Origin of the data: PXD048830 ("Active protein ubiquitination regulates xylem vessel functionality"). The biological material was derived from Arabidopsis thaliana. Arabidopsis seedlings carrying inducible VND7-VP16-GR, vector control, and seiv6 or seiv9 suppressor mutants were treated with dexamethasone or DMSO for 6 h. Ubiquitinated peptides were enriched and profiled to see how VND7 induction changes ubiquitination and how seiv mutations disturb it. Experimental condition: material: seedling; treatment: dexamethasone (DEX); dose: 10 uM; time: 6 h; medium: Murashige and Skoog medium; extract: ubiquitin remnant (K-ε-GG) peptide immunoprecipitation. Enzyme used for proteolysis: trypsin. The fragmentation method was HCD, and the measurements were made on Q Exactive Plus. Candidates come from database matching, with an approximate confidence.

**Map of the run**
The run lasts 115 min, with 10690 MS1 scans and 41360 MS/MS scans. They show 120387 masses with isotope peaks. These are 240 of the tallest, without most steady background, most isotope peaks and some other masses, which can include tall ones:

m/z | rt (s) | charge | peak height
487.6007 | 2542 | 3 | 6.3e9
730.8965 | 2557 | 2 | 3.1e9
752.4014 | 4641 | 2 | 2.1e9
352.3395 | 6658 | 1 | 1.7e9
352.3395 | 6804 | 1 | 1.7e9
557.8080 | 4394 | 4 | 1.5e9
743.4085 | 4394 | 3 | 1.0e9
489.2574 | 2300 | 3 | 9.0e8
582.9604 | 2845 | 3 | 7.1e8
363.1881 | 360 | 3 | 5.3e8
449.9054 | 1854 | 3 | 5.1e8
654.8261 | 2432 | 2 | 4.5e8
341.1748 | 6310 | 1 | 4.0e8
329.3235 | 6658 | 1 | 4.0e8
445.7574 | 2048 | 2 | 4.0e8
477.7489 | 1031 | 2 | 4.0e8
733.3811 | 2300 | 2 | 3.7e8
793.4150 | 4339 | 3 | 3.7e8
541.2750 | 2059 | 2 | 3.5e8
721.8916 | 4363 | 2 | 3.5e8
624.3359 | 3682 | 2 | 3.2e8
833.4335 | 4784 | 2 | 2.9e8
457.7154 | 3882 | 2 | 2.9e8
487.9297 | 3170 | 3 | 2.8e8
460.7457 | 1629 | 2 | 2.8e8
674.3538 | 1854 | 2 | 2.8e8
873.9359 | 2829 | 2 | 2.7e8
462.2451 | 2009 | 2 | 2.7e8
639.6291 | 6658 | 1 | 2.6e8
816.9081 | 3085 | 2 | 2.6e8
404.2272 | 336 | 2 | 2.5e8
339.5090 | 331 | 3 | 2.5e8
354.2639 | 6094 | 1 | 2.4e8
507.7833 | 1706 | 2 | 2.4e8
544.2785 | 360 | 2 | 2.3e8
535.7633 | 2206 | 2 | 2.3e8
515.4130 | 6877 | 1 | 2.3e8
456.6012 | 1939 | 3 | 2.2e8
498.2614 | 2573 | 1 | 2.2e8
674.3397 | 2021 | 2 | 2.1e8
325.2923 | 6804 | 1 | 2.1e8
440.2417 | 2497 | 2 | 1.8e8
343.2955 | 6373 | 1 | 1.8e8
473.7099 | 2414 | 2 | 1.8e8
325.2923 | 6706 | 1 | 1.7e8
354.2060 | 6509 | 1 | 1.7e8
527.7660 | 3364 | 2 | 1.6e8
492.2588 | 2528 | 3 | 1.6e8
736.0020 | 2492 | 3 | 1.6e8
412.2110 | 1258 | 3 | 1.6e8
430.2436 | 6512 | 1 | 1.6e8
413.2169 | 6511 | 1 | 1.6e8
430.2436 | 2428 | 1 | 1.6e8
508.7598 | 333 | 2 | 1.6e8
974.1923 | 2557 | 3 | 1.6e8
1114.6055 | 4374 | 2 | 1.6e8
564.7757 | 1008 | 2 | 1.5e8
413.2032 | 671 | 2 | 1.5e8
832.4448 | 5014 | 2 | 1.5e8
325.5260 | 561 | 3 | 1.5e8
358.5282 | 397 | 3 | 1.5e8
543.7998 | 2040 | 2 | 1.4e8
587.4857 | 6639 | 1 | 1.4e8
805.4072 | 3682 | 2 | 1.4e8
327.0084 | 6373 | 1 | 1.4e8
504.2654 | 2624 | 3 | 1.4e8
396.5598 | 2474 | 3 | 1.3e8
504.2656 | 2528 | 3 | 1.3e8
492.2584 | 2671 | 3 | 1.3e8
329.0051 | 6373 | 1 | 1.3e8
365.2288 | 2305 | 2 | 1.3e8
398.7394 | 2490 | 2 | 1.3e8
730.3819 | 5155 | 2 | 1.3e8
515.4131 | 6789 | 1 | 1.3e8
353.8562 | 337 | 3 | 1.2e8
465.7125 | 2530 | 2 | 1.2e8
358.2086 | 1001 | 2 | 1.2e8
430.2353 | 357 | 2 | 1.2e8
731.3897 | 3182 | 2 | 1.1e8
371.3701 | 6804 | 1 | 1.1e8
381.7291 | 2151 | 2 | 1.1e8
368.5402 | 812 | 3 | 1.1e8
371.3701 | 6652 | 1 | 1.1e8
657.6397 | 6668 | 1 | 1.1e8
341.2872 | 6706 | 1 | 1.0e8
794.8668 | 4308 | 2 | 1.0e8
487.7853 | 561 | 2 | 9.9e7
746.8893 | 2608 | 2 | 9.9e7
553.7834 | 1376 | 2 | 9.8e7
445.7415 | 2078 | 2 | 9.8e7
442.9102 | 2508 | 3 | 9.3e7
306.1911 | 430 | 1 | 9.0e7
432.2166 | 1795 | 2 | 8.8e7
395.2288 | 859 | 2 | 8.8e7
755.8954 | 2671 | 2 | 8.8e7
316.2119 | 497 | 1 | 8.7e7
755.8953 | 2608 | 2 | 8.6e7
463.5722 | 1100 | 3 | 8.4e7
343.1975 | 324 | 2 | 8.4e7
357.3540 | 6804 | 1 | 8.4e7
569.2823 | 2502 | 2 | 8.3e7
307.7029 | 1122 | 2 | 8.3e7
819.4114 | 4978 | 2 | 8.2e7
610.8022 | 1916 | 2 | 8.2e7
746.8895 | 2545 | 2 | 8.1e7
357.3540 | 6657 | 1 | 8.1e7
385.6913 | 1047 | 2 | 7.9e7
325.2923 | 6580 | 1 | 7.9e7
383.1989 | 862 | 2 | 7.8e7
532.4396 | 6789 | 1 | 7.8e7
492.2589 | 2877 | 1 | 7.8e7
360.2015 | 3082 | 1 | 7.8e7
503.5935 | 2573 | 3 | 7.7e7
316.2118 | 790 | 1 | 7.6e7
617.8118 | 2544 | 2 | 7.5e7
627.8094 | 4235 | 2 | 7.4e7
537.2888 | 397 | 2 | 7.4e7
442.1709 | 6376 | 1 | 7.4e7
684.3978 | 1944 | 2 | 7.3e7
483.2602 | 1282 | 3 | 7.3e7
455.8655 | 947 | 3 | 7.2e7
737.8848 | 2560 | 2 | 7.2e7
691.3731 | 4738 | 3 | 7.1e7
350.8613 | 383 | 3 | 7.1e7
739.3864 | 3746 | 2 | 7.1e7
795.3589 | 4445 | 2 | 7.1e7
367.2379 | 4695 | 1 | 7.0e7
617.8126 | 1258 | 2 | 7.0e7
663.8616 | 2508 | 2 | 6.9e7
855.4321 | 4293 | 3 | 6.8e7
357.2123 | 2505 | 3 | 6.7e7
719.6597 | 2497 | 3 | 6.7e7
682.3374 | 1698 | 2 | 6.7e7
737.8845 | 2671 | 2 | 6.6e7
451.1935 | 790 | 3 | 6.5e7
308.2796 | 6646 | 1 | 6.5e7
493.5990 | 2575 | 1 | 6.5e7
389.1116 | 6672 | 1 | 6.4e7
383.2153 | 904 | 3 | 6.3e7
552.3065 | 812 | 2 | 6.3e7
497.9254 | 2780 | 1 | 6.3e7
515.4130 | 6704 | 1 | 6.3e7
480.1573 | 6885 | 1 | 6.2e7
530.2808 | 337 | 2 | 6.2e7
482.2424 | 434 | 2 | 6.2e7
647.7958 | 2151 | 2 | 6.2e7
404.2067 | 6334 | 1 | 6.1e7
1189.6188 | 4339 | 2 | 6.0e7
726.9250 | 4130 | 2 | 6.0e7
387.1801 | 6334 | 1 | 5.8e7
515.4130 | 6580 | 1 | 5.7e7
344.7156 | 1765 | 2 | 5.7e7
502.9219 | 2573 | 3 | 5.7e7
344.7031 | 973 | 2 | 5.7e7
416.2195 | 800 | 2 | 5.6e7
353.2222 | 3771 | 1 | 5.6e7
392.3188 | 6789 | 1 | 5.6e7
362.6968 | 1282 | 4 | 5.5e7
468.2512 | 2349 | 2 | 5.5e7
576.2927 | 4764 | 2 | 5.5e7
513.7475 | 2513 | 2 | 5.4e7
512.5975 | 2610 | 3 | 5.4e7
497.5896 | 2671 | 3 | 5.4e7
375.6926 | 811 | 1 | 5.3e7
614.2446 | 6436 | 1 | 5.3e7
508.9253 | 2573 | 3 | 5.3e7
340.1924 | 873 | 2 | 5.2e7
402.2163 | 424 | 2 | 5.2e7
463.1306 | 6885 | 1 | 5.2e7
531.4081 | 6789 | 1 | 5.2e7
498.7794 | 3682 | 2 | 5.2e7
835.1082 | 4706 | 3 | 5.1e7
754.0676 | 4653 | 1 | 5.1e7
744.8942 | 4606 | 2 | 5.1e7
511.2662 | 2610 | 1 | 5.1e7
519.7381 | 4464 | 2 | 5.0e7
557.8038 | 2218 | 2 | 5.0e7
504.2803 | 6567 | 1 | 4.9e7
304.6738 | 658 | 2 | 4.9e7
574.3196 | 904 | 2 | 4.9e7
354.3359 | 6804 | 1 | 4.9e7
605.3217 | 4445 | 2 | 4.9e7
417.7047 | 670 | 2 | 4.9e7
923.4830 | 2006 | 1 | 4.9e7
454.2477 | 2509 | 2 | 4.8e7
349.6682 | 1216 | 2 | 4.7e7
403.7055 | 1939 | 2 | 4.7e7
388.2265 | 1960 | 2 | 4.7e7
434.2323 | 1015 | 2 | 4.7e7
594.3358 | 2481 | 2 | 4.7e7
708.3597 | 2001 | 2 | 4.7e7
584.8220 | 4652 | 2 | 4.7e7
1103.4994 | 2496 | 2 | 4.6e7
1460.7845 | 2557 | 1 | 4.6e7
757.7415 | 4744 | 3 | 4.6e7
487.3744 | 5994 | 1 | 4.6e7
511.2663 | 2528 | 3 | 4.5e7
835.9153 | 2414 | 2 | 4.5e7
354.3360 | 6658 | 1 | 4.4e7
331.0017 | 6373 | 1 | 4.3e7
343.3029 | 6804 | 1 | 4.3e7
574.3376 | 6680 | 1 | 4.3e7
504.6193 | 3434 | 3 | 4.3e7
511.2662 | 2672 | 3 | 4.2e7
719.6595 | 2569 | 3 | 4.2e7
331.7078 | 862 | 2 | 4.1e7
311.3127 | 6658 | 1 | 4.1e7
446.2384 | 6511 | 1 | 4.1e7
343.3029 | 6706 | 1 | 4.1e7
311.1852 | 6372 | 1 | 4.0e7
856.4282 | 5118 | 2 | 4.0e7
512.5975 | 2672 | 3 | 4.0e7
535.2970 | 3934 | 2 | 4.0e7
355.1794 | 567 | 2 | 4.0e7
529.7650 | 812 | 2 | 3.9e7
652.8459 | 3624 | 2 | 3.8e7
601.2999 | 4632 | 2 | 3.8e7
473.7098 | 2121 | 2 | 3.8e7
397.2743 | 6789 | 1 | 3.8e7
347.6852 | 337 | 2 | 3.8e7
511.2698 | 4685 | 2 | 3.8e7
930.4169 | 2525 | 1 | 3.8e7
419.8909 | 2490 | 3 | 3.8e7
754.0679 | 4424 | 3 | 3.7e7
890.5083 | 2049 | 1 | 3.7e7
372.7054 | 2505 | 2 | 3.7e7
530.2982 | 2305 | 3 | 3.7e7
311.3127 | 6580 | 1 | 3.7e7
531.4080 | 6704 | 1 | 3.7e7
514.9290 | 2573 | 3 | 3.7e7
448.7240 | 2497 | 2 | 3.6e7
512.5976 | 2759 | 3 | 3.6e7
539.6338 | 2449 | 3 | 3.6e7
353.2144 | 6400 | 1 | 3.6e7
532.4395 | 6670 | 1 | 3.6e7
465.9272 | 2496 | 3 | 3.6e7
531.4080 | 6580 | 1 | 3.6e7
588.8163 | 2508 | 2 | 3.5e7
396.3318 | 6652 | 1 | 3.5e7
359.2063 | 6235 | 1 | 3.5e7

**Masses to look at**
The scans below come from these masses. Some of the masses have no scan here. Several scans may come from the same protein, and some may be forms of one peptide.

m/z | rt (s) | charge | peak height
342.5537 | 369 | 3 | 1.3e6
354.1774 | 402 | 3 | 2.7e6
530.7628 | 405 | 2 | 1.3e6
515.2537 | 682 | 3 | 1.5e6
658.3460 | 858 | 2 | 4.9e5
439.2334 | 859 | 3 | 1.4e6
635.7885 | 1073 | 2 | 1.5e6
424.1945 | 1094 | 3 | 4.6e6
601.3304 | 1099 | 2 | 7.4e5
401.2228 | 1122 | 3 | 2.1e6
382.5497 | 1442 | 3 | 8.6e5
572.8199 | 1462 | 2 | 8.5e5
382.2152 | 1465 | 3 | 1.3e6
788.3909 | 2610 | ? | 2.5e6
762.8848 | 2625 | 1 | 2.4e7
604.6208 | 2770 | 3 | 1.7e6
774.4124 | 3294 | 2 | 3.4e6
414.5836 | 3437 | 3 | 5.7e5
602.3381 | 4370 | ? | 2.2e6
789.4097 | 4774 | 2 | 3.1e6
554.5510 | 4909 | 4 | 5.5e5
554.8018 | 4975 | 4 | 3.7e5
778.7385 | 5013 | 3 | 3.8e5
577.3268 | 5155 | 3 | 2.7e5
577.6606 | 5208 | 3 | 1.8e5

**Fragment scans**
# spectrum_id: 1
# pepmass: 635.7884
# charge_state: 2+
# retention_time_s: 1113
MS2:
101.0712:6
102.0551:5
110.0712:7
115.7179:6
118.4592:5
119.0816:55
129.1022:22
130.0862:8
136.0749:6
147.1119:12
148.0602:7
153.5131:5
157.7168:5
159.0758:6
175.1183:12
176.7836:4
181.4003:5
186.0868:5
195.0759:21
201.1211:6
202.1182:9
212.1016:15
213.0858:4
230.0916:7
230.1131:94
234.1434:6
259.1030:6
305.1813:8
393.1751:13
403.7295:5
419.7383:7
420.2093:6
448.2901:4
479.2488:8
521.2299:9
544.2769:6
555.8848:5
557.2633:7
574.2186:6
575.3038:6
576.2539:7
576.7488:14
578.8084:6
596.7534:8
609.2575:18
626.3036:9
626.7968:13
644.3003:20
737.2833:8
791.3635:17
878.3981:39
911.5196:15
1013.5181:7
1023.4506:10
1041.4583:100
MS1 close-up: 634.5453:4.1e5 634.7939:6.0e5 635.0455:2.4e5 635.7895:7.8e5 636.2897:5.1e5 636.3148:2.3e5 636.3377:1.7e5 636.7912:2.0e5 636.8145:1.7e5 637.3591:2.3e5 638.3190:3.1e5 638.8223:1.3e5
Top hit: TQYSFSHDASK
Probability correct: 0.99
Peak labels: 1041.4583 y9; 230.1131 b2; 878.3981 y8; 129.1022 y1-H2O; 644.3003 y6; 609.2575 b5-H2O; 791.3635 y7; 212.1016 b2-H2O; 576.7488 y10-NH3++; 393.1751 b3; 147.1119 y1; 1023.4506 y9-H2O; 521.2299 y9++; 202.1182 a2; 305.1813 y3; 130.0862 y1-NH3; 557.2633 y5; 576.2539 y10-H2O++; 110.0712 Imm-H; 234.1434 y2; 420.2093 y4; 101.0712 Imm-Q; 136.0749 Imm-Y; 159.0758 int. AS; 213.0858 b2-NH3

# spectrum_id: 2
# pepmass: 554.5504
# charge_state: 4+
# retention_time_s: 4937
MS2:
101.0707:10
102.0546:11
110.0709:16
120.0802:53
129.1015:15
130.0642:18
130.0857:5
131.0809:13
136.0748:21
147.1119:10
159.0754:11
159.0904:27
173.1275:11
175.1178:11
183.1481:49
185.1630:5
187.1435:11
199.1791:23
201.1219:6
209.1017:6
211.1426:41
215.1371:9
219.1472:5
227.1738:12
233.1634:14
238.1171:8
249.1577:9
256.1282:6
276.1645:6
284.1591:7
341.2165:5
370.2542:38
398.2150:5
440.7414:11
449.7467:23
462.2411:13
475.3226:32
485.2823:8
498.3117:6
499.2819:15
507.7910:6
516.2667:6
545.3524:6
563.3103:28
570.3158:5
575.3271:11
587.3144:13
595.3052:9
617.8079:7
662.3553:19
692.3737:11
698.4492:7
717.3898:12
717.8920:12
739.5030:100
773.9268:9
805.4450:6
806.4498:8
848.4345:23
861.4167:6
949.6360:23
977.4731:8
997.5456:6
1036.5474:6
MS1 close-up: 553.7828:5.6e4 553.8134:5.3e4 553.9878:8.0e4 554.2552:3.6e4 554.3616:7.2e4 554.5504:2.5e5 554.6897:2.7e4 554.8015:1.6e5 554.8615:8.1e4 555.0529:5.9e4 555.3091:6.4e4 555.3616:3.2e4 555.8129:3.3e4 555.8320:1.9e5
Top hit: AHAVHPITAVQIEWSLWTR
Probability correct: 0.99
Peak labels: 563.3103 b11++; 159.0904 Imm-W; 449.7467 b9++; 848.4345 y6; 662.3553 y5; 110.0709 Imm-H; 499.2819 b10++; 462.2411 y3; 175.1178 y1; 102.0546 Imm-E; 575.3271 y4; 440.7414 b9-H2O++; 101.0707 Imm-Q; 595.3052 b6-H2O; 977.4731 y7; 516.2667 b5; 209.1017 b2; 997.5456 b10; 276.1645 y2; 341.2165 int. VQI

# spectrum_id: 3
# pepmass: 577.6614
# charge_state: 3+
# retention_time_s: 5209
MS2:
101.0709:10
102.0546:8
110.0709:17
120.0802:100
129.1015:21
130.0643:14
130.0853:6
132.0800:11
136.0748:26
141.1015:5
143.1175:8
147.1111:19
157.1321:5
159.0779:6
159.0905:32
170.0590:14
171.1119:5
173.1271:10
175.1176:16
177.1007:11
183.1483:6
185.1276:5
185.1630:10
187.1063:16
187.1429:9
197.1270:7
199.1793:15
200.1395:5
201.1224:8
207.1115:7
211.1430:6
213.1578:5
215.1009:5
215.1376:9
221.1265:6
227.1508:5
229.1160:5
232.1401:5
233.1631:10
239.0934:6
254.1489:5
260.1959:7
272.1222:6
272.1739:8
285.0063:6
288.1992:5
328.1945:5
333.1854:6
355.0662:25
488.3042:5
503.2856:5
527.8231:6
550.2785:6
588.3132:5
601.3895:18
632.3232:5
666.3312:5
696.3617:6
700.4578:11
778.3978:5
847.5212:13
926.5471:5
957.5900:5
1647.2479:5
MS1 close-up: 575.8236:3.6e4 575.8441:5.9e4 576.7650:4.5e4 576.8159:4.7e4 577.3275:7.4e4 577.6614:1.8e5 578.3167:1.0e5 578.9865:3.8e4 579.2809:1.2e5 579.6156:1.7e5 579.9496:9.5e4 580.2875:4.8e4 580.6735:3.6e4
Top hit: WPAK[GG]SAQFVLDLLK isolated at M+1
Probability correct: 0.99
Peak labels: 120.0802 Imm-F; 159.0905 Imm-W; 129.1015 y1-H2O; 147.1111 y1; 601.3895 y5; 847.5212 y7; 700.4578 y6; 101.0709 Imm-Q; 187.1429 y3++; 260.1959 y2; 130.0853 y1-NH3; 488.3042 y4; 666.3312 b5-H2O

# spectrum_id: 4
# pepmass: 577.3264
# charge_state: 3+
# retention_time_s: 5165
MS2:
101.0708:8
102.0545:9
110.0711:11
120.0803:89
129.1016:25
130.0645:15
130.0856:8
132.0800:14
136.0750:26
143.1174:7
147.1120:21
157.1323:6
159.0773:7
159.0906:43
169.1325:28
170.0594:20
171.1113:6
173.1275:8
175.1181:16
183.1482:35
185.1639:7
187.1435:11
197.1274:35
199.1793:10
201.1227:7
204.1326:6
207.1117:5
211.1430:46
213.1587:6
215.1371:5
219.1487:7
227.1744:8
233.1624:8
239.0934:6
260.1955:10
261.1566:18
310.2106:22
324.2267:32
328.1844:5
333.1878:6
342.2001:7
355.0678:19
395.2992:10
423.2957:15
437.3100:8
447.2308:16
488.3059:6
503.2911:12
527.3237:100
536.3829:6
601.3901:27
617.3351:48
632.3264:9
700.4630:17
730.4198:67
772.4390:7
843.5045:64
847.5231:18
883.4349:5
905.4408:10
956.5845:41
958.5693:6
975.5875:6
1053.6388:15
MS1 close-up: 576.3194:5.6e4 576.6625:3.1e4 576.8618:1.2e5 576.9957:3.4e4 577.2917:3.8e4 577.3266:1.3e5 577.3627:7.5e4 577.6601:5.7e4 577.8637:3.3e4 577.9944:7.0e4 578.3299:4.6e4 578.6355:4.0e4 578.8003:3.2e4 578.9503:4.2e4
Top hit: WPAK[GG]SAQFVLDLLK
Probability correct: 0.99
Peak labels: 120.0803 Imm-F; 159.0906 Imm-W; 601.3901 y5; 129.1016 y1-H2O; 147.1120 y1; 847.5231 y7; 700.4630 y6; 187.1435 y3++; 260.1955 y2; 130.0856 y1-NH3; 101.0708 Imm-Q; 772.4390 y13++; 342.2001 int. LDL; 488.3059 y4; 975.5875 y8; 883.4349 b7; 328.1844 int. VLD
Apparently also in the isolation window: VPLILGIWGGK [z=2] - 197.1274 b2; 204.1326 y2; 261.1566 y3; 310.2106 b3; 423.2957 b4; 447.2308 y4; 617.3351 y6; 730.4198 y7; 843.5045 y8; 956.5845 y9; 1053.6388 y10

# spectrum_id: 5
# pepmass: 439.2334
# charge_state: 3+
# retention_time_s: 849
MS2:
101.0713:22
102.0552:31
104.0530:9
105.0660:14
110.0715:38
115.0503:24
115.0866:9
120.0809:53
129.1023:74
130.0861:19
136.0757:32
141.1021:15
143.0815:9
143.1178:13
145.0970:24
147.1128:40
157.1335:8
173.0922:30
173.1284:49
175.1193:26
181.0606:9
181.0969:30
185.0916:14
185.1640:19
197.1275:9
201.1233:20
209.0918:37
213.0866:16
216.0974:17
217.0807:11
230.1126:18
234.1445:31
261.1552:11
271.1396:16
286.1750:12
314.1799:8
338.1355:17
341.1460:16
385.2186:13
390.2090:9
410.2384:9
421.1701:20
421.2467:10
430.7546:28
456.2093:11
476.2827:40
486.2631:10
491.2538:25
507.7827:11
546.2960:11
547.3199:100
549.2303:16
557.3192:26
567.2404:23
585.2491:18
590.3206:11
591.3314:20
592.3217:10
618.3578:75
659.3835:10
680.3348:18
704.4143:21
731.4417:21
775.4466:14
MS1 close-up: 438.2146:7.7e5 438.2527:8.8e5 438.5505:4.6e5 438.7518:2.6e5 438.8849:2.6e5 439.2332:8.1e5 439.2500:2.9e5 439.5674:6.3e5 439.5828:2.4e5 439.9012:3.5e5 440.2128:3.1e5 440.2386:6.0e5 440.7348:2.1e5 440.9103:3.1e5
Top hit: EPETQLAAK[GG]SK
Probability correct: 0.99
Peak labels: 547.3199 y4; 618.3578 y5; 129.1023 y1-H2O; 476.2827 y3; 147.1128 y1; 209.0918 b2-H2O; 234.1445 y2; 102.0552 a1; 567.2404 b5-H2O; 101.0713 Imm-Q; 731.4417 y6; 130.0861 y1-NH3; 585.2491 b5; 338.1355 b3-H2O; 385.2186 int. AAK[GG]; 456.2093 int. PETQ; 421.2467 y7-H2O++

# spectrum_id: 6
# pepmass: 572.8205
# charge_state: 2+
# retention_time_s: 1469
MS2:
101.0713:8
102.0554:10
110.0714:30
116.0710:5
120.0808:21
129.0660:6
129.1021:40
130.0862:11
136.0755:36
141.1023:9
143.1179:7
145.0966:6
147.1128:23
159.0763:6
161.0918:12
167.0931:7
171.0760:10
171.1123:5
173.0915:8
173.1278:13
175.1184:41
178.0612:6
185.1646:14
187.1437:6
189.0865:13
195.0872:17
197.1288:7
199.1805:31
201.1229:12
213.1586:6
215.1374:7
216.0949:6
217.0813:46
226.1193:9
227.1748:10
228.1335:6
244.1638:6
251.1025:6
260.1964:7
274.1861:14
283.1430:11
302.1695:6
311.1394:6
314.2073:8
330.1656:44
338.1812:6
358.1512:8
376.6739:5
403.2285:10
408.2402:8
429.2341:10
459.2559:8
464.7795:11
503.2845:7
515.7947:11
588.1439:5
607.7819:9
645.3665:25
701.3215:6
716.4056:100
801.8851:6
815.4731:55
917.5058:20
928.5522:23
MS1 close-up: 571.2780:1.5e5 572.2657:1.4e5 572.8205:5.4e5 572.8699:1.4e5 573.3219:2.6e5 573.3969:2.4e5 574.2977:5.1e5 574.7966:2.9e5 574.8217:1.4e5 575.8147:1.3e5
Top hit: TDLVAK[GG]EVR
Probability correct: 0.99
Peak labels: 716.4056 y5; 815.4731 y6; 217.0813 b2; 330.1656 b3; 175.1184 y1; 645.3665 y4; 928.5522 y7; 274.1861 y2; 185.1646 int. LV-CO; 189.0865 a2; 464.7795 y7++; 102.0554 Imm-E; 403.2285 y3; 429.2341 b4; 408.2402 y6++; 143.1179 int. VA-CO; 213.1586 int. LV; 302.1695 a3; 171.1123 int. VA

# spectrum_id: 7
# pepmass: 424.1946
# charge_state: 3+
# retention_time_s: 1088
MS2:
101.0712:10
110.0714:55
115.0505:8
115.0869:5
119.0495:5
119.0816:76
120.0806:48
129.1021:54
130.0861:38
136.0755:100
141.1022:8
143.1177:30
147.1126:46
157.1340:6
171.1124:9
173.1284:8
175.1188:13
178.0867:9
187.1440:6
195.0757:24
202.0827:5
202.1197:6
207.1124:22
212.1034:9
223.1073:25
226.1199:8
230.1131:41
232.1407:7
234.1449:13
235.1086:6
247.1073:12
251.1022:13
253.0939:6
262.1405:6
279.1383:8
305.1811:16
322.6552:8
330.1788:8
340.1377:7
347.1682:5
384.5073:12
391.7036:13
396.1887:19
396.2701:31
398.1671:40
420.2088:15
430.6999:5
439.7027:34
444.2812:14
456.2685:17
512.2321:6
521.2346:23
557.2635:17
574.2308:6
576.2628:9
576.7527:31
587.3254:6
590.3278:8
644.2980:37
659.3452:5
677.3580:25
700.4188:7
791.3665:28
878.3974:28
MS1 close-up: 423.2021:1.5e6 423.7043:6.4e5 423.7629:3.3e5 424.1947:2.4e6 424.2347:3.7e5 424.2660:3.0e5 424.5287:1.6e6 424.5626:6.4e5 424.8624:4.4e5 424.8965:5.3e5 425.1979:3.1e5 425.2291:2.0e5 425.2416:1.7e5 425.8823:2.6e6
Same neutral mass as scan 1, at another charge and at about the same time. Recurring here: that scan's y2, y3, y4, y5, y6, y7, y8 and y9++.
Top hit: TQYSFSHDASK
Probability correct: 0.99
Peak labels: 136.0755 Imm-Y; 110.0714 Imm-H; 129.1021 y1-H2O; 120.0806 Imm-F; 147.1126 y1; 230.1131 b2; 398.1671 int. YSF; 130.0861 y1-NH3; 644.2980 y6; 439.7027 y8++; 576.7527 y10-NH3++; 791.3665 y7; 878.3974 y8; 223.1073 int. YS-CO; 521.2346 y9++; 207.1124 int. SF-CO; 396.1887 y7++; 557.2635 y5; 305.1811 y3; 420.2088 y4; 251.1022 int. YS; 234.1449 y2; 101.0712 Imm-Q; 576.2628 y10-H2O++; 212.1034 b2-H2O; 322.6552 y6++; 279.1383 y5++; 202.1197 a2; 512.2321 y9-H2O++; 253.0939 int. HD; 235.1086 int. SF; 430.6999 y8-H2O++

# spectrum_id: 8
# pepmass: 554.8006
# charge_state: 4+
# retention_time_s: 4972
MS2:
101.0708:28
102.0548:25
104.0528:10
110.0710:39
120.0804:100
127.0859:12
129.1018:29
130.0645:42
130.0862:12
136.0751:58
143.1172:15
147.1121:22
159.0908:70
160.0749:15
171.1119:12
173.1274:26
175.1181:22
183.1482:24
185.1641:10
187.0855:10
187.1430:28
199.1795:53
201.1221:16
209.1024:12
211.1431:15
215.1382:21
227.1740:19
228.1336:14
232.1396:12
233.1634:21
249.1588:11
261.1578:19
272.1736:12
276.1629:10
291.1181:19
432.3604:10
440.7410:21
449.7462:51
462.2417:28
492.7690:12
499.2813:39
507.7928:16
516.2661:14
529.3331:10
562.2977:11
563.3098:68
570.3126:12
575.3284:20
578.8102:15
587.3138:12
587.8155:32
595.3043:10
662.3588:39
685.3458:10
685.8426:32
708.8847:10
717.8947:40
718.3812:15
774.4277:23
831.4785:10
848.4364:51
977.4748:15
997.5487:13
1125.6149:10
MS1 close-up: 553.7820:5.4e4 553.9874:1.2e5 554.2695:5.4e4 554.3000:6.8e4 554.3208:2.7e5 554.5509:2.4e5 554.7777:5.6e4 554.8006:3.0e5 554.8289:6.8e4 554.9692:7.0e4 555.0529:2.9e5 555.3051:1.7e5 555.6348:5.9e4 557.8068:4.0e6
Top hit: AHAVHPITAVQIEWSLWTR isolated at M+1
Probability correct: 0.99
Peak labels: 159.0908 Imm-W; 563.3098 b11++; 449.7462 b9++; 848.4364 y6; 662.3588 y5; 110.0710 Imm-H; 499.2813 b10++; 462.2417 y3; 101.0708 Imm-Q; 102.0548 Imm-E; 175.1181 y1; 440.7410 b9-H2O++; 575.3284 y4; 977.4748 y7; 516.2661 b5; 997.5487 b10; 209.1024 b2; 595.3043 b6-H2O; 276.1629 y2; 1125.6149 b11

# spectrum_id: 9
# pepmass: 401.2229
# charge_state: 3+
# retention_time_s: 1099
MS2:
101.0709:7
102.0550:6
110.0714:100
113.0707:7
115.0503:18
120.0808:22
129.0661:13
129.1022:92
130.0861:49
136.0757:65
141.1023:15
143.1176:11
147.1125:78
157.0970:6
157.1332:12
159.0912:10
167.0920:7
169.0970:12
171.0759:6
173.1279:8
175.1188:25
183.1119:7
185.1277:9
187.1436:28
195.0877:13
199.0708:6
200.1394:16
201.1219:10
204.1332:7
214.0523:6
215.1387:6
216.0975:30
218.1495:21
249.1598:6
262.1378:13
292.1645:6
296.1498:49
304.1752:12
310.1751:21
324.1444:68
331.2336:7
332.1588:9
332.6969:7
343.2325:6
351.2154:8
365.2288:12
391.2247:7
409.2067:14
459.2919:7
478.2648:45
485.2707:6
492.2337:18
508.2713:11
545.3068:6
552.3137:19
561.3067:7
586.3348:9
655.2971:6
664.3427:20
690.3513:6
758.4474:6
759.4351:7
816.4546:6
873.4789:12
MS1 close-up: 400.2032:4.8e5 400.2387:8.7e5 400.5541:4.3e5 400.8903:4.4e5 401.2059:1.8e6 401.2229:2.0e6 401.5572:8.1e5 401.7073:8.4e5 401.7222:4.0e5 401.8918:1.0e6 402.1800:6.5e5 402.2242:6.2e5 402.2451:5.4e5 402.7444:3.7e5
Top hit: TNIDGK[GG]QIAK
Probability correct: 0.99
Peak labels: 129.1022 y1-H2O; 147.1125 y1; 130.0861 y1-NH3; 216.0975 b2; 218.1495 y2; 200.1394 y2-H2O; 873.4789 y7; 201.1219 y2-NH3; 351.2154 y5++; 459.2919 y4; 101.0709 Imm-Q; 331.2336 y3; 758.4474 y6; 485.2707 y8-NH3++; 199.0708 b2-NH3

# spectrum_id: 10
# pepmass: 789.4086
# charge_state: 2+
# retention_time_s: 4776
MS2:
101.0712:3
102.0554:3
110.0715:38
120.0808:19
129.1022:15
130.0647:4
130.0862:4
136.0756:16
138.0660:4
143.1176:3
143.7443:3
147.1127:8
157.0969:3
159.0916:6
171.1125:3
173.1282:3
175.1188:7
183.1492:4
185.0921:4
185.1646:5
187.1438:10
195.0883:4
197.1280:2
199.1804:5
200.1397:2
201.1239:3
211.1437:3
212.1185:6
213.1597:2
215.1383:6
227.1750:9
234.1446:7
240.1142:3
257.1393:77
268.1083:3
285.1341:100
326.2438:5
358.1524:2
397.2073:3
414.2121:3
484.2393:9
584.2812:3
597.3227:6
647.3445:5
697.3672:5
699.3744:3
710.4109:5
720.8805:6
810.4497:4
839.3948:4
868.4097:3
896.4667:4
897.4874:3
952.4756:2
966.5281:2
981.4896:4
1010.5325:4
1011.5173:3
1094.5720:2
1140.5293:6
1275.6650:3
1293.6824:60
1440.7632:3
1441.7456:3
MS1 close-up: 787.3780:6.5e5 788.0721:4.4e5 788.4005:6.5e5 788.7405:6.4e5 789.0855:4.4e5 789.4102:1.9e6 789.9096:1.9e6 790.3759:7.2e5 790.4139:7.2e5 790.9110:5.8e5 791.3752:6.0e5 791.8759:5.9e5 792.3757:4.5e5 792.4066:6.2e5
Top hit: HFPSVNWLISYSK
Probability correct: 0.99
Peak labels: 285.1341 b2; 257.1393 a2; 1293.6824 y11; 110.0715 Imm-H; 120.0808 Imm-F; 136.0756 Imm-Y; 129.1022 y1-H2O; 227.1750 int. LI; 484.2393 y4; 147.1127 y1; 234.1446 y2; 720.8805 y12++; 159.0916 Imm-W; 597.3227 y5; 199.1804 int. LI-CO; 697.3672 int. PSVNWL; 647.3445 y11++; 710.4109 y6; 981.4896 b8; 130.0862 y1-NH3; 185.0921 int. PS; 1010.5325 y8; 157.0969 int. PS-CO; 1440.7632 y12; 584.2812 int. PSVNW; 201.1239 int. IS; 173.1282 int. IS-CO; 868.4097 b7; 397.2073 y3; 1275.6650 y11-H2O; 414.2121 int. NWL; 1094.5720 b9

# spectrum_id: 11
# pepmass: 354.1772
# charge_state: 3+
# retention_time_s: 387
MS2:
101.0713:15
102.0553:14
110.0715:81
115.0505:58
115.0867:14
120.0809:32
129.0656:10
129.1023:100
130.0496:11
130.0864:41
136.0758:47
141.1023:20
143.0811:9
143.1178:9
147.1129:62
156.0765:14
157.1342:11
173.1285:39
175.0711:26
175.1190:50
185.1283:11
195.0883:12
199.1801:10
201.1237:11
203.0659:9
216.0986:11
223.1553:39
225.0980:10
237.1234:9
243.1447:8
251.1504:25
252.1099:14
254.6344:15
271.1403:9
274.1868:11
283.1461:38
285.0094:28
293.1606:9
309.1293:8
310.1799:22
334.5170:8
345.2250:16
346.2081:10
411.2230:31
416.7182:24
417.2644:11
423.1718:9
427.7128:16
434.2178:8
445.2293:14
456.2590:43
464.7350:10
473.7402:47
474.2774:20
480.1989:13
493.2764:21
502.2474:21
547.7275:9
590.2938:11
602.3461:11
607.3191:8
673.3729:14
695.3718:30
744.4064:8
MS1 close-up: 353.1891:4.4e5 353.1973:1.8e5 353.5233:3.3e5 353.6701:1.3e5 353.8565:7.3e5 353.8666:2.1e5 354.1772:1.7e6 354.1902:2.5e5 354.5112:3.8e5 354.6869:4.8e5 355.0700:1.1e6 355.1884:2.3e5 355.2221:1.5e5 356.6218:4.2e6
Top hit: GGGGHGGGITYK
Probability correct: 0.99
Peak labels: 129.1023 y1-H2O; 110.0715 Imm-H; 147.1129 y1; 115.0505 b2; 136.0758 Imm-Y; 473.7402 y10++; 130.0864 y1-NH3; 411.2230 y3; 695.3718 y7; 416.7182 y8++; 310.1799 y2; 502.2474 y11++; 445.2293 y9++; 252.1099 int. GGH; 480.1989 b7; 464.7350 y10-H2O++; 423.1718 b6; 309.1293 int. GGGH

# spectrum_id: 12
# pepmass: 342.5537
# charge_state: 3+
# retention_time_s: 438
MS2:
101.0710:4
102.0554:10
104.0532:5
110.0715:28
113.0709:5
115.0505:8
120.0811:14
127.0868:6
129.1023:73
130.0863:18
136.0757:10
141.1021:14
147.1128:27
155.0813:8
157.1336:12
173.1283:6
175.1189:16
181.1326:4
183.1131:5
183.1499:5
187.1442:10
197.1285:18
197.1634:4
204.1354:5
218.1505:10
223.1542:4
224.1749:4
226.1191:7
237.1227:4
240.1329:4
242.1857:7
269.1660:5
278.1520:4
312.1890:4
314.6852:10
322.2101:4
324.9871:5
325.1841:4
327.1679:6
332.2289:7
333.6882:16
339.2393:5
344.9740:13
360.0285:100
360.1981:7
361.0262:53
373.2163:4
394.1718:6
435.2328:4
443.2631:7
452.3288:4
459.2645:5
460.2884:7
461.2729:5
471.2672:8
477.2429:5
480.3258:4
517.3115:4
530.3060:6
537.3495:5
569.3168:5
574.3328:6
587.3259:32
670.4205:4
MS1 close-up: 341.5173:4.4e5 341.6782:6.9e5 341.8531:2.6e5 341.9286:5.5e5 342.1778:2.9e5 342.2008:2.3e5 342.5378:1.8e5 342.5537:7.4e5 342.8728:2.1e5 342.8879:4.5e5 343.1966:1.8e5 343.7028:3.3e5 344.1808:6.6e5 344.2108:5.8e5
Top hit: KLPLNK[GG]AK
Probability correct: 0.90
Peak labels: 129.1023 y1-H2O; 147.1128 y1; 130.0863 y1-NH3; 218.1505 y2; 443.2631 y3-NH3; 242.1857 b2; 460.2884 y3; 574.3328 y4; 339.2393 b3; 452.3288 b4; 322.2101 b3-NH3; 224.1749 b2-H2O

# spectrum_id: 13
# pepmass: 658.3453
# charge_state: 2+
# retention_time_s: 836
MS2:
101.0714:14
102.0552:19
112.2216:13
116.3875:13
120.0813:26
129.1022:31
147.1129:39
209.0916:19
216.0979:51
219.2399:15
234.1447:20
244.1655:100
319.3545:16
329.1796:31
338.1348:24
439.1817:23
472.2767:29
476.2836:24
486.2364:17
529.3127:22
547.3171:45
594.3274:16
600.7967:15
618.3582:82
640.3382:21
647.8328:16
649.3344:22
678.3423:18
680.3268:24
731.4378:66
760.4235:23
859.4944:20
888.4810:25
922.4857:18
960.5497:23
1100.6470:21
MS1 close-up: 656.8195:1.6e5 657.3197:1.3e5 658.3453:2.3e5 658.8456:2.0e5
Same neutral mass as scan 5, at another charge and at about the same time. Shared peaks include scan 5's y1, y2, y3, y4, y5 and y6.
Top hit: EPETQLAAK[GG]SK
Probability correct: 0.99
Peak labels: 618.3582 y5; 731.4378 y6; 547.3171 y4; 147.1129 y1; 129.1022 y1-H2O; 680.3268 b6-H2O; 476.2836 y3; 338.1348 b3-H2O; 960.5497 y8; 439.1817 b4-H2O; 529.3127 y4-H2O; 649.3344 parent-H2O++; 859.4944 y7; 234.1447 y2; 102.0552 a1; 209.0916 b2-H2O; 101.0714 Imm-Q

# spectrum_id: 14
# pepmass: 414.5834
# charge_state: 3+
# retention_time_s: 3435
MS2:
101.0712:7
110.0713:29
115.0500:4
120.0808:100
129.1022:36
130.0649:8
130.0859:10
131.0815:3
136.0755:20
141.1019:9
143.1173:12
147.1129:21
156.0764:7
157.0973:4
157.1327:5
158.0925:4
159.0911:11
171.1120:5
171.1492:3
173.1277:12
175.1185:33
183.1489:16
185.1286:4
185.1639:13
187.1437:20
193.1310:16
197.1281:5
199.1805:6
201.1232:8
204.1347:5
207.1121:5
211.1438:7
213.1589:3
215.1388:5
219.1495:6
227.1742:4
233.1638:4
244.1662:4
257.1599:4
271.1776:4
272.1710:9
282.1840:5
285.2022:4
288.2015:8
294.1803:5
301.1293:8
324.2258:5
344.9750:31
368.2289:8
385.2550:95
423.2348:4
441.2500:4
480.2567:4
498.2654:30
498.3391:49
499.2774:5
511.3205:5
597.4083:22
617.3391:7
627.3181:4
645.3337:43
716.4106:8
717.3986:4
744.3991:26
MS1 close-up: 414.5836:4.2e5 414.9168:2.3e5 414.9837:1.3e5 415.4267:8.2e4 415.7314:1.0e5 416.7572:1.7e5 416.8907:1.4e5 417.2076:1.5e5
Top hit: KGAPSGFVLPIR
Probability correct: 0.99
Peak labels: 120.0808 b3-H2O++; 385.2550 y3; 498.3391 y4; 645.3337 b7; 175.1185 y1; 498.2654 b6; 744.3991 b8; 597.4083 y5; 193.1310 y3++; 183.1489 int. LP-CO; 185.1639 int. VL-CO; 368.2289 y3-NH3; 288.2015 y2; 716.4106 a8; 617.3391 a7; 211.1438 int. LP; 324.2258 int. LPI; 271.1776 y2-NH3; 423.2348 b5-H2O; 627.3181 b7-H2O; 480.2567 b6-H2O; 257.1599 b3; 158.0925 y1-NH3; 213.1589 int. VL

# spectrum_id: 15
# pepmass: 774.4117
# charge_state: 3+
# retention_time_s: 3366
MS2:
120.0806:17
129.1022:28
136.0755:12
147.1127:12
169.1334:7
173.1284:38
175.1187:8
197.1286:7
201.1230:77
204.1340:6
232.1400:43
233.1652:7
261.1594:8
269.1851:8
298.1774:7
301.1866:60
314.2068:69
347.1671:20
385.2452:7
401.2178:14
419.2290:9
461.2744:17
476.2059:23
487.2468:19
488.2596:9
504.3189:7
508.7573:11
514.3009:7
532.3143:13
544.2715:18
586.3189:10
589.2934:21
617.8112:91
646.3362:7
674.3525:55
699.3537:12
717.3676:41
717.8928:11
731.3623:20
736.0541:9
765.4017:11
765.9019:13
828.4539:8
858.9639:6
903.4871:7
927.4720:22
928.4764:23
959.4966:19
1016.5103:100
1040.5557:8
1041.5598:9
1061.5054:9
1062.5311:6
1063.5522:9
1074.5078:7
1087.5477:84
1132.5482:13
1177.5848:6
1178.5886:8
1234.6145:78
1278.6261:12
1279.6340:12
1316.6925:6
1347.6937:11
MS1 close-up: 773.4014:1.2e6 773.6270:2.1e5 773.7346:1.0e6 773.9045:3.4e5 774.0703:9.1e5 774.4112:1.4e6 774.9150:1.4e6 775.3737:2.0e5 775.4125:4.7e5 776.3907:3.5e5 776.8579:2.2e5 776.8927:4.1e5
Top hit: VTK[GG]IFVGN[Deamidated]LTWRTTADDLR
Probability correct: 0.35
Close rivals: something unlisted (prob. 0.65)
Peak labels: 617.8112 y10++; 1234.6145 y10; 201.1230 b2; 674.3525 y11++; 173.1284 a2; 589.2934 y5; 120.0806 Imm-F; 401.2178 int. LTW; 1347.6937 y11; 586.3189 b10-NH3++; 175.1187 y1

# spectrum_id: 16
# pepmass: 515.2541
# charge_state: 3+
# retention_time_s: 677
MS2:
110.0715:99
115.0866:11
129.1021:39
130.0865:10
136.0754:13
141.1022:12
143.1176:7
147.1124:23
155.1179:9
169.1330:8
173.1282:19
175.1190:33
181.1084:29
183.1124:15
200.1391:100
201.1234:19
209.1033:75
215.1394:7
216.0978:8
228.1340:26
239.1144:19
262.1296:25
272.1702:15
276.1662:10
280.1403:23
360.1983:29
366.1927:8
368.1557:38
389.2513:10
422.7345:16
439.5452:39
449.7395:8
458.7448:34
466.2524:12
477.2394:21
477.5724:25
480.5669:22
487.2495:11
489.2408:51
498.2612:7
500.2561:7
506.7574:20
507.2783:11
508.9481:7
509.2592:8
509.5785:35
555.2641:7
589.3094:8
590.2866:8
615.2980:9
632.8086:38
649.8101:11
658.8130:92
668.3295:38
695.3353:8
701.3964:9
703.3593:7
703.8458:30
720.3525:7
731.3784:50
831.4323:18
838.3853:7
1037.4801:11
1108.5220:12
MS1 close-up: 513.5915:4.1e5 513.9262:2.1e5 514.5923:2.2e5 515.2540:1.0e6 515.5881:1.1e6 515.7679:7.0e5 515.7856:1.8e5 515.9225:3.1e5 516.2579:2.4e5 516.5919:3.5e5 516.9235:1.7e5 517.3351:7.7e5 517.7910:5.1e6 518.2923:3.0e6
Top hit: NIGQDGDIK[GG]QDAR
Probability correct: 0.99
Peak labels: 200.1391 a2; 658.8130 y11++; 489.2408 y4; 731.3784 y5; 439.5452 y11+++; 509.5785 parent-NH3+++; 175.1190 y1; 228.1340 b2; 477.5724 y12+++ M+1; 477.2394 y12+++; 422.7345 y6++; 366.1927 y5++

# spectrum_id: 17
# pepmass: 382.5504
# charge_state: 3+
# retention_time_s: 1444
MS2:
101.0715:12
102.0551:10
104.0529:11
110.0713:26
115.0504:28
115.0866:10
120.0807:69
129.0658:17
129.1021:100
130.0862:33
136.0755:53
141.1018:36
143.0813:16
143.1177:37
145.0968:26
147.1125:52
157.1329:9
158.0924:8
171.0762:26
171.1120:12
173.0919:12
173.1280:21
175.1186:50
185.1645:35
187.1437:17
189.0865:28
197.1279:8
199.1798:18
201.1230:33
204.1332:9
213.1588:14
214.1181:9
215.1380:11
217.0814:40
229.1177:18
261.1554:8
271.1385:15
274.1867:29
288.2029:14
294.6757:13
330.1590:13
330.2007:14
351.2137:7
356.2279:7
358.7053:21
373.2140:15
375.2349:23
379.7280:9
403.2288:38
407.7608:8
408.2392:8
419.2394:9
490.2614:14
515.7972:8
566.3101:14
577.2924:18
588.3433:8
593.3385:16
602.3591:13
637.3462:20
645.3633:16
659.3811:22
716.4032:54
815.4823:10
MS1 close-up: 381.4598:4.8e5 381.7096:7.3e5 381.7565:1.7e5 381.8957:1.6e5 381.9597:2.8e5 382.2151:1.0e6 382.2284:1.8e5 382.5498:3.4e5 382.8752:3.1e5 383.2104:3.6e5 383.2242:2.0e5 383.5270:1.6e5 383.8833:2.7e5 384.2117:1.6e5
Top hit: TDLVAK[GG]EVR isolated at M+1
Probability correct: 0.99
Peak labels: 716.4032 y5; 175.1186 y1; 217.0814 b2; 403.2288 y3; 274.1867 y2; 189.0865 a2; 358.7053 y5++; 645.3633 y4; 102.0551 Imm-E; 408.2392 y6++; 158.0924 y1-NH3

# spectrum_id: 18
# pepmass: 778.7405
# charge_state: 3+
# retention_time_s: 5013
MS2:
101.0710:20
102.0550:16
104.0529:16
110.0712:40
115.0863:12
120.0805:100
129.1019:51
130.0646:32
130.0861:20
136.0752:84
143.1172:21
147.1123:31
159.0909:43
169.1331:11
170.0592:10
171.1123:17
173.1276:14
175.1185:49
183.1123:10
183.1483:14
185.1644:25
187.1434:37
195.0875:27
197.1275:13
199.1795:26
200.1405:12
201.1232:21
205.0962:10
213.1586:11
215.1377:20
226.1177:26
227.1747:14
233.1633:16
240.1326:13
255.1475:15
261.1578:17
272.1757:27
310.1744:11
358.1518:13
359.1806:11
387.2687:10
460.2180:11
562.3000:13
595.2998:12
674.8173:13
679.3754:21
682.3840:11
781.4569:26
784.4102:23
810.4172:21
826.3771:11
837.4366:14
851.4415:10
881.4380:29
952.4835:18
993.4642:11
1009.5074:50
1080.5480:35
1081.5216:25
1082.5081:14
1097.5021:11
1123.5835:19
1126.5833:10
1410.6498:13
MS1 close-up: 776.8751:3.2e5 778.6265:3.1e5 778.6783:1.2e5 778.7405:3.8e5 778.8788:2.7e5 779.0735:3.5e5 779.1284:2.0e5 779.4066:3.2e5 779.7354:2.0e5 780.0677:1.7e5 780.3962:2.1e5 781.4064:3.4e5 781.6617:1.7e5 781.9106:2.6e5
Top hit: K[GG]VSGPVVVADGMAGAAMYELVR
Probability correct: 0.90
Peak labels: 136.0752 Imm-Y; 1009.5074 y9; 175.1185 y1; 1080.5480 y10; 881.4380 y7; 781.4569 b7; 679.3754 y5; 810.4172 y6; 1123.5835 b11; 952.4835 y8; 102.0550 Imm-E; 104.0529 Imm-M; 562.3000 b11++; 682.3840 b6; 387.2687 y3

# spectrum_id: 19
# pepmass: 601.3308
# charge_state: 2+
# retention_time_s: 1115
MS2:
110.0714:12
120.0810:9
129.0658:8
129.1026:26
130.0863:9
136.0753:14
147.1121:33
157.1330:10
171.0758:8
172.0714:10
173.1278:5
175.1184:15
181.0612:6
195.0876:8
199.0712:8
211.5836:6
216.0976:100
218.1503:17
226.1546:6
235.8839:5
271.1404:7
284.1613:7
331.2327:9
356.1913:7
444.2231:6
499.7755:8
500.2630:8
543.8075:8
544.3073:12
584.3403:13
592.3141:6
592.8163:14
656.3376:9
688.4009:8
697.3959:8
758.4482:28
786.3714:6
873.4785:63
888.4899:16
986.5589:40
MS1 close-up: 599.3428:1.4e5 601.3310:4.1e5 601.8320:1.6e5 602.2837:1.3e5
Same neutral mass as scan 9, in a different charge state and at about the same time. Shared peaks include that scan's b2, y1, y2, y3, y6 and y7.
Top hit: TNIDGK[GG]QIAK
Probability correct: 0.99
Peak labels: 216.0976 b2; 873.4785 y7; 986.5589 y8; 147.1121 y1; 758.4482 y6; 129.1026 y1-H2O; 218.1503 y2; 592.8163 parent-NH3++; 130.0863 y1-NH3; 331.2327 y3; 199.0712 b2-NH3

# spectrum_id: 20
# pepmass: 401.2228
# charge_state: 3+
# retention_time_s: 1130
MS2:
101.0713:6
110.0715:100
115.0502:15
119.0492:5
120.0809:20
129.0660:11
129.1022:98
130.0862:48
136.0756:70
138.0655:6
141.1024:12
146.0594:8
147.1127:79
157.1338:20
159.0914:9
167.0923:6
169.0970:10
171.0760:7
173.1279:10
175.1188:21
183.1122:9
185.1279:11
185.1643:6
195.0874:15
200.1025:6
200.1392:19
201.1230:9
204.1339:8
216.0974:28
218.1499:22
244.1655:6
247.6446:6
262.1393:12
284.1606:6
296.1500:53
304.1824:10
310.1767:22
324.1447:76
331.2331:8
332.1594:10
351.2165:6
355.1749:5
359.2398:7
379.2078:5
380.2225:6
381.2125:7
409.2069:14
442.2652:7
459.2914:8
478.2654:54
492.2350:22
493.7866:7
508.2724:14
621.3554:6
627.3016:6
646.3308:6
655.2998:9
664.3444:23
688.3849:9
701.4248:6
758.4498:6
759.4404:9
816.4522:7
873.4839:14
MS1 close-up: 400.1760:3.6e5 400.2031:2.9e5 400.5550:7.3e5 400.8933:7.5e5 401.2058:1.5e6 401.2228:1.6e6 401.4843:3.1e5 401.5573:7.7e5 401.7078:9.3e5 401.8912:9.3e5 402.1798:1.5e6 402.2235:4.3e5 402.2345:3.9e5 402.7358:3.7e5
Same precursor as scan 9. Recurring here: scan 9's b2, y1, y2, y3, y4, y5++, y6 and y7.
Top hit: TNIDGK[GG]QIAK
Probability correct: 0.99
Peak labels: 129.1022 y1-H2O; 147.1127 y1; 130.0862 y1-NH3; 216.0974 b2; 218.1499 y2; 200.1392 y2-H2O; 873.4839 y7; 201.1230 y2-NH3; 459.2914 y4; 331.2331 y3; 442.2652 y4-NH3; 493.7866 y8++; 351.2165 y5++; 101.0713 Imm-Q; 701.4248 y5; 758.4498 y6

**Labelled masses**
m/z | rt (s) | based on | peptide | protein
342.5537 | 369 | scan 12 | KLPLNK[GG]AK | RPL17A
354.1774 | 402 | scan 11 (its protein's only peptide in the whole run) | GGGGHGGGITYK | At1g76200 (rests on one peptide)
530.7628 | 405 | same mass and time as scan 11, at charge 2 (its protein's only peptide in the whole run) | GGGGHGGGITYK | At1g76200 (rests on one peptide)
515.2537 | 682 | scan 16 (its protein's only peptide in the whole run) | NIGQDGDIK[GG]QDAR | RNA recognition motif-containing protein (Q1PES4) (rests on one peptide)
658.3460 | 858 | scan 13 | EPETQLAAK[GG]SK | RPL17A (or a close relative)
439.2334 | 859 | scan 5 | EPETQLAAK[GG]SK | RPL17A (or a close relative)
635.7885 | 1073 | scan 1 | TQYSFSHDASK | THFS
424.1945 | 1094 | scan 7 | TQYSFSHDASK | THFS
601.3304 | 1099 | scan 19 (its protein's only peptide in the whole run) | TNIDGK[GG]QIAK | beta-glucosidase (A0A7G2EJX4) (rests on one peptide)
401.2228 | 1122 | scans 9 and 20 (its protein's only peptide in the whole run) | TNIDGK[GG]QIAK | beta-glucosidase (A0A7G2EJX4) (rests on one peptide)
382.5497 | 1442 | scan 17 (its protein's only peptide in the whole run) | TDLVAK[GG]EVR isolated at M+1 | hypothetical protein (A0A178VT25) (rests on one peptide)
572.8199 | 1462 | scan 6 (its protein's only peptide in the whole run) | TDLVAK[GG]EVR | hypothetical protein (A0A178VT25) (rests on one peptide)
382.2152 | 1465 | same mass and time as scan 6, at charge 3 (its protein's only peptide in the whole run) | TDLVAK[GG]EVR | hypothetical protein (A0A178VT25) (rests on one peptide)
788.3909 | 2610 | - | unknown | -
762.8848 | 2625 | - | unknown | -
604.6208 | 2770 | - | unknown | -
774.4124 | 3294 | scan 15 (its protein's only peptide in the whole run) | VTK[GG]IFVGN[Deamidated]LTWRTTADDLR (only a guess) | RNA recognition motif-containing protein (Q1PES4), if the peptide is right (rests on one peptide)
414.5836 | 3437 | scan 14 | KGAPSGFVLPIR | THFS
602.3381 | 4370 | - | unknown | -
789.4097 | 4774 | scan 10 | HFPSVNWLISYSK | VHA-A
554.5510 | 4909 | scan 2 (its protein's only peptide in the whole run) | AHAVHPITAVQIEWSLWTR | At1g60710 (rests on one peptide)
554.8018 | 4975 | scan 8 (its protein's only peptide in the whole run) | AHAVHPITAVQIEWSLWTR isolated at M+1 | At1g60710 (rests on one peptide)
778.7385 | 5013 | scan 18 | K[GG]VSGPVVVADGMAGAAMYELVR | VHA-A
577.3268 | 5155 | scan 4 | WPAK[GG]SAQFVLDLLK | RPL17A (or a close relative)
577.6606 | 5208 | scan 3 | WPAK[GG]SAQFVLDLLK isolated at M+1 | RPL17A (or a close relative)

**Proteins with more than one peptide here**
- Scans 1, 7 and 14: 2 peptides of Formate--tetrahydrofolate ligase (THFS, Q9SPK5). These scans cover residues 566-588 of its 634 residues.
- Scans 3, 4, 5, 12 and 13: 3 peptides of Large ribosomal subunit protein uL22z (RPL17A, Q93VI3). These scans cover residues 38-45, 84-97 and 161-171 of its 176 residues. 2 of the peptides could also come from a close relative.
- Scans 10 and 18: 2 peptides of V-type proton ATPase catalytic subunit A (VHA-A, O23654). These scans cover residues 26-47 and 447-459 of its 623 residues.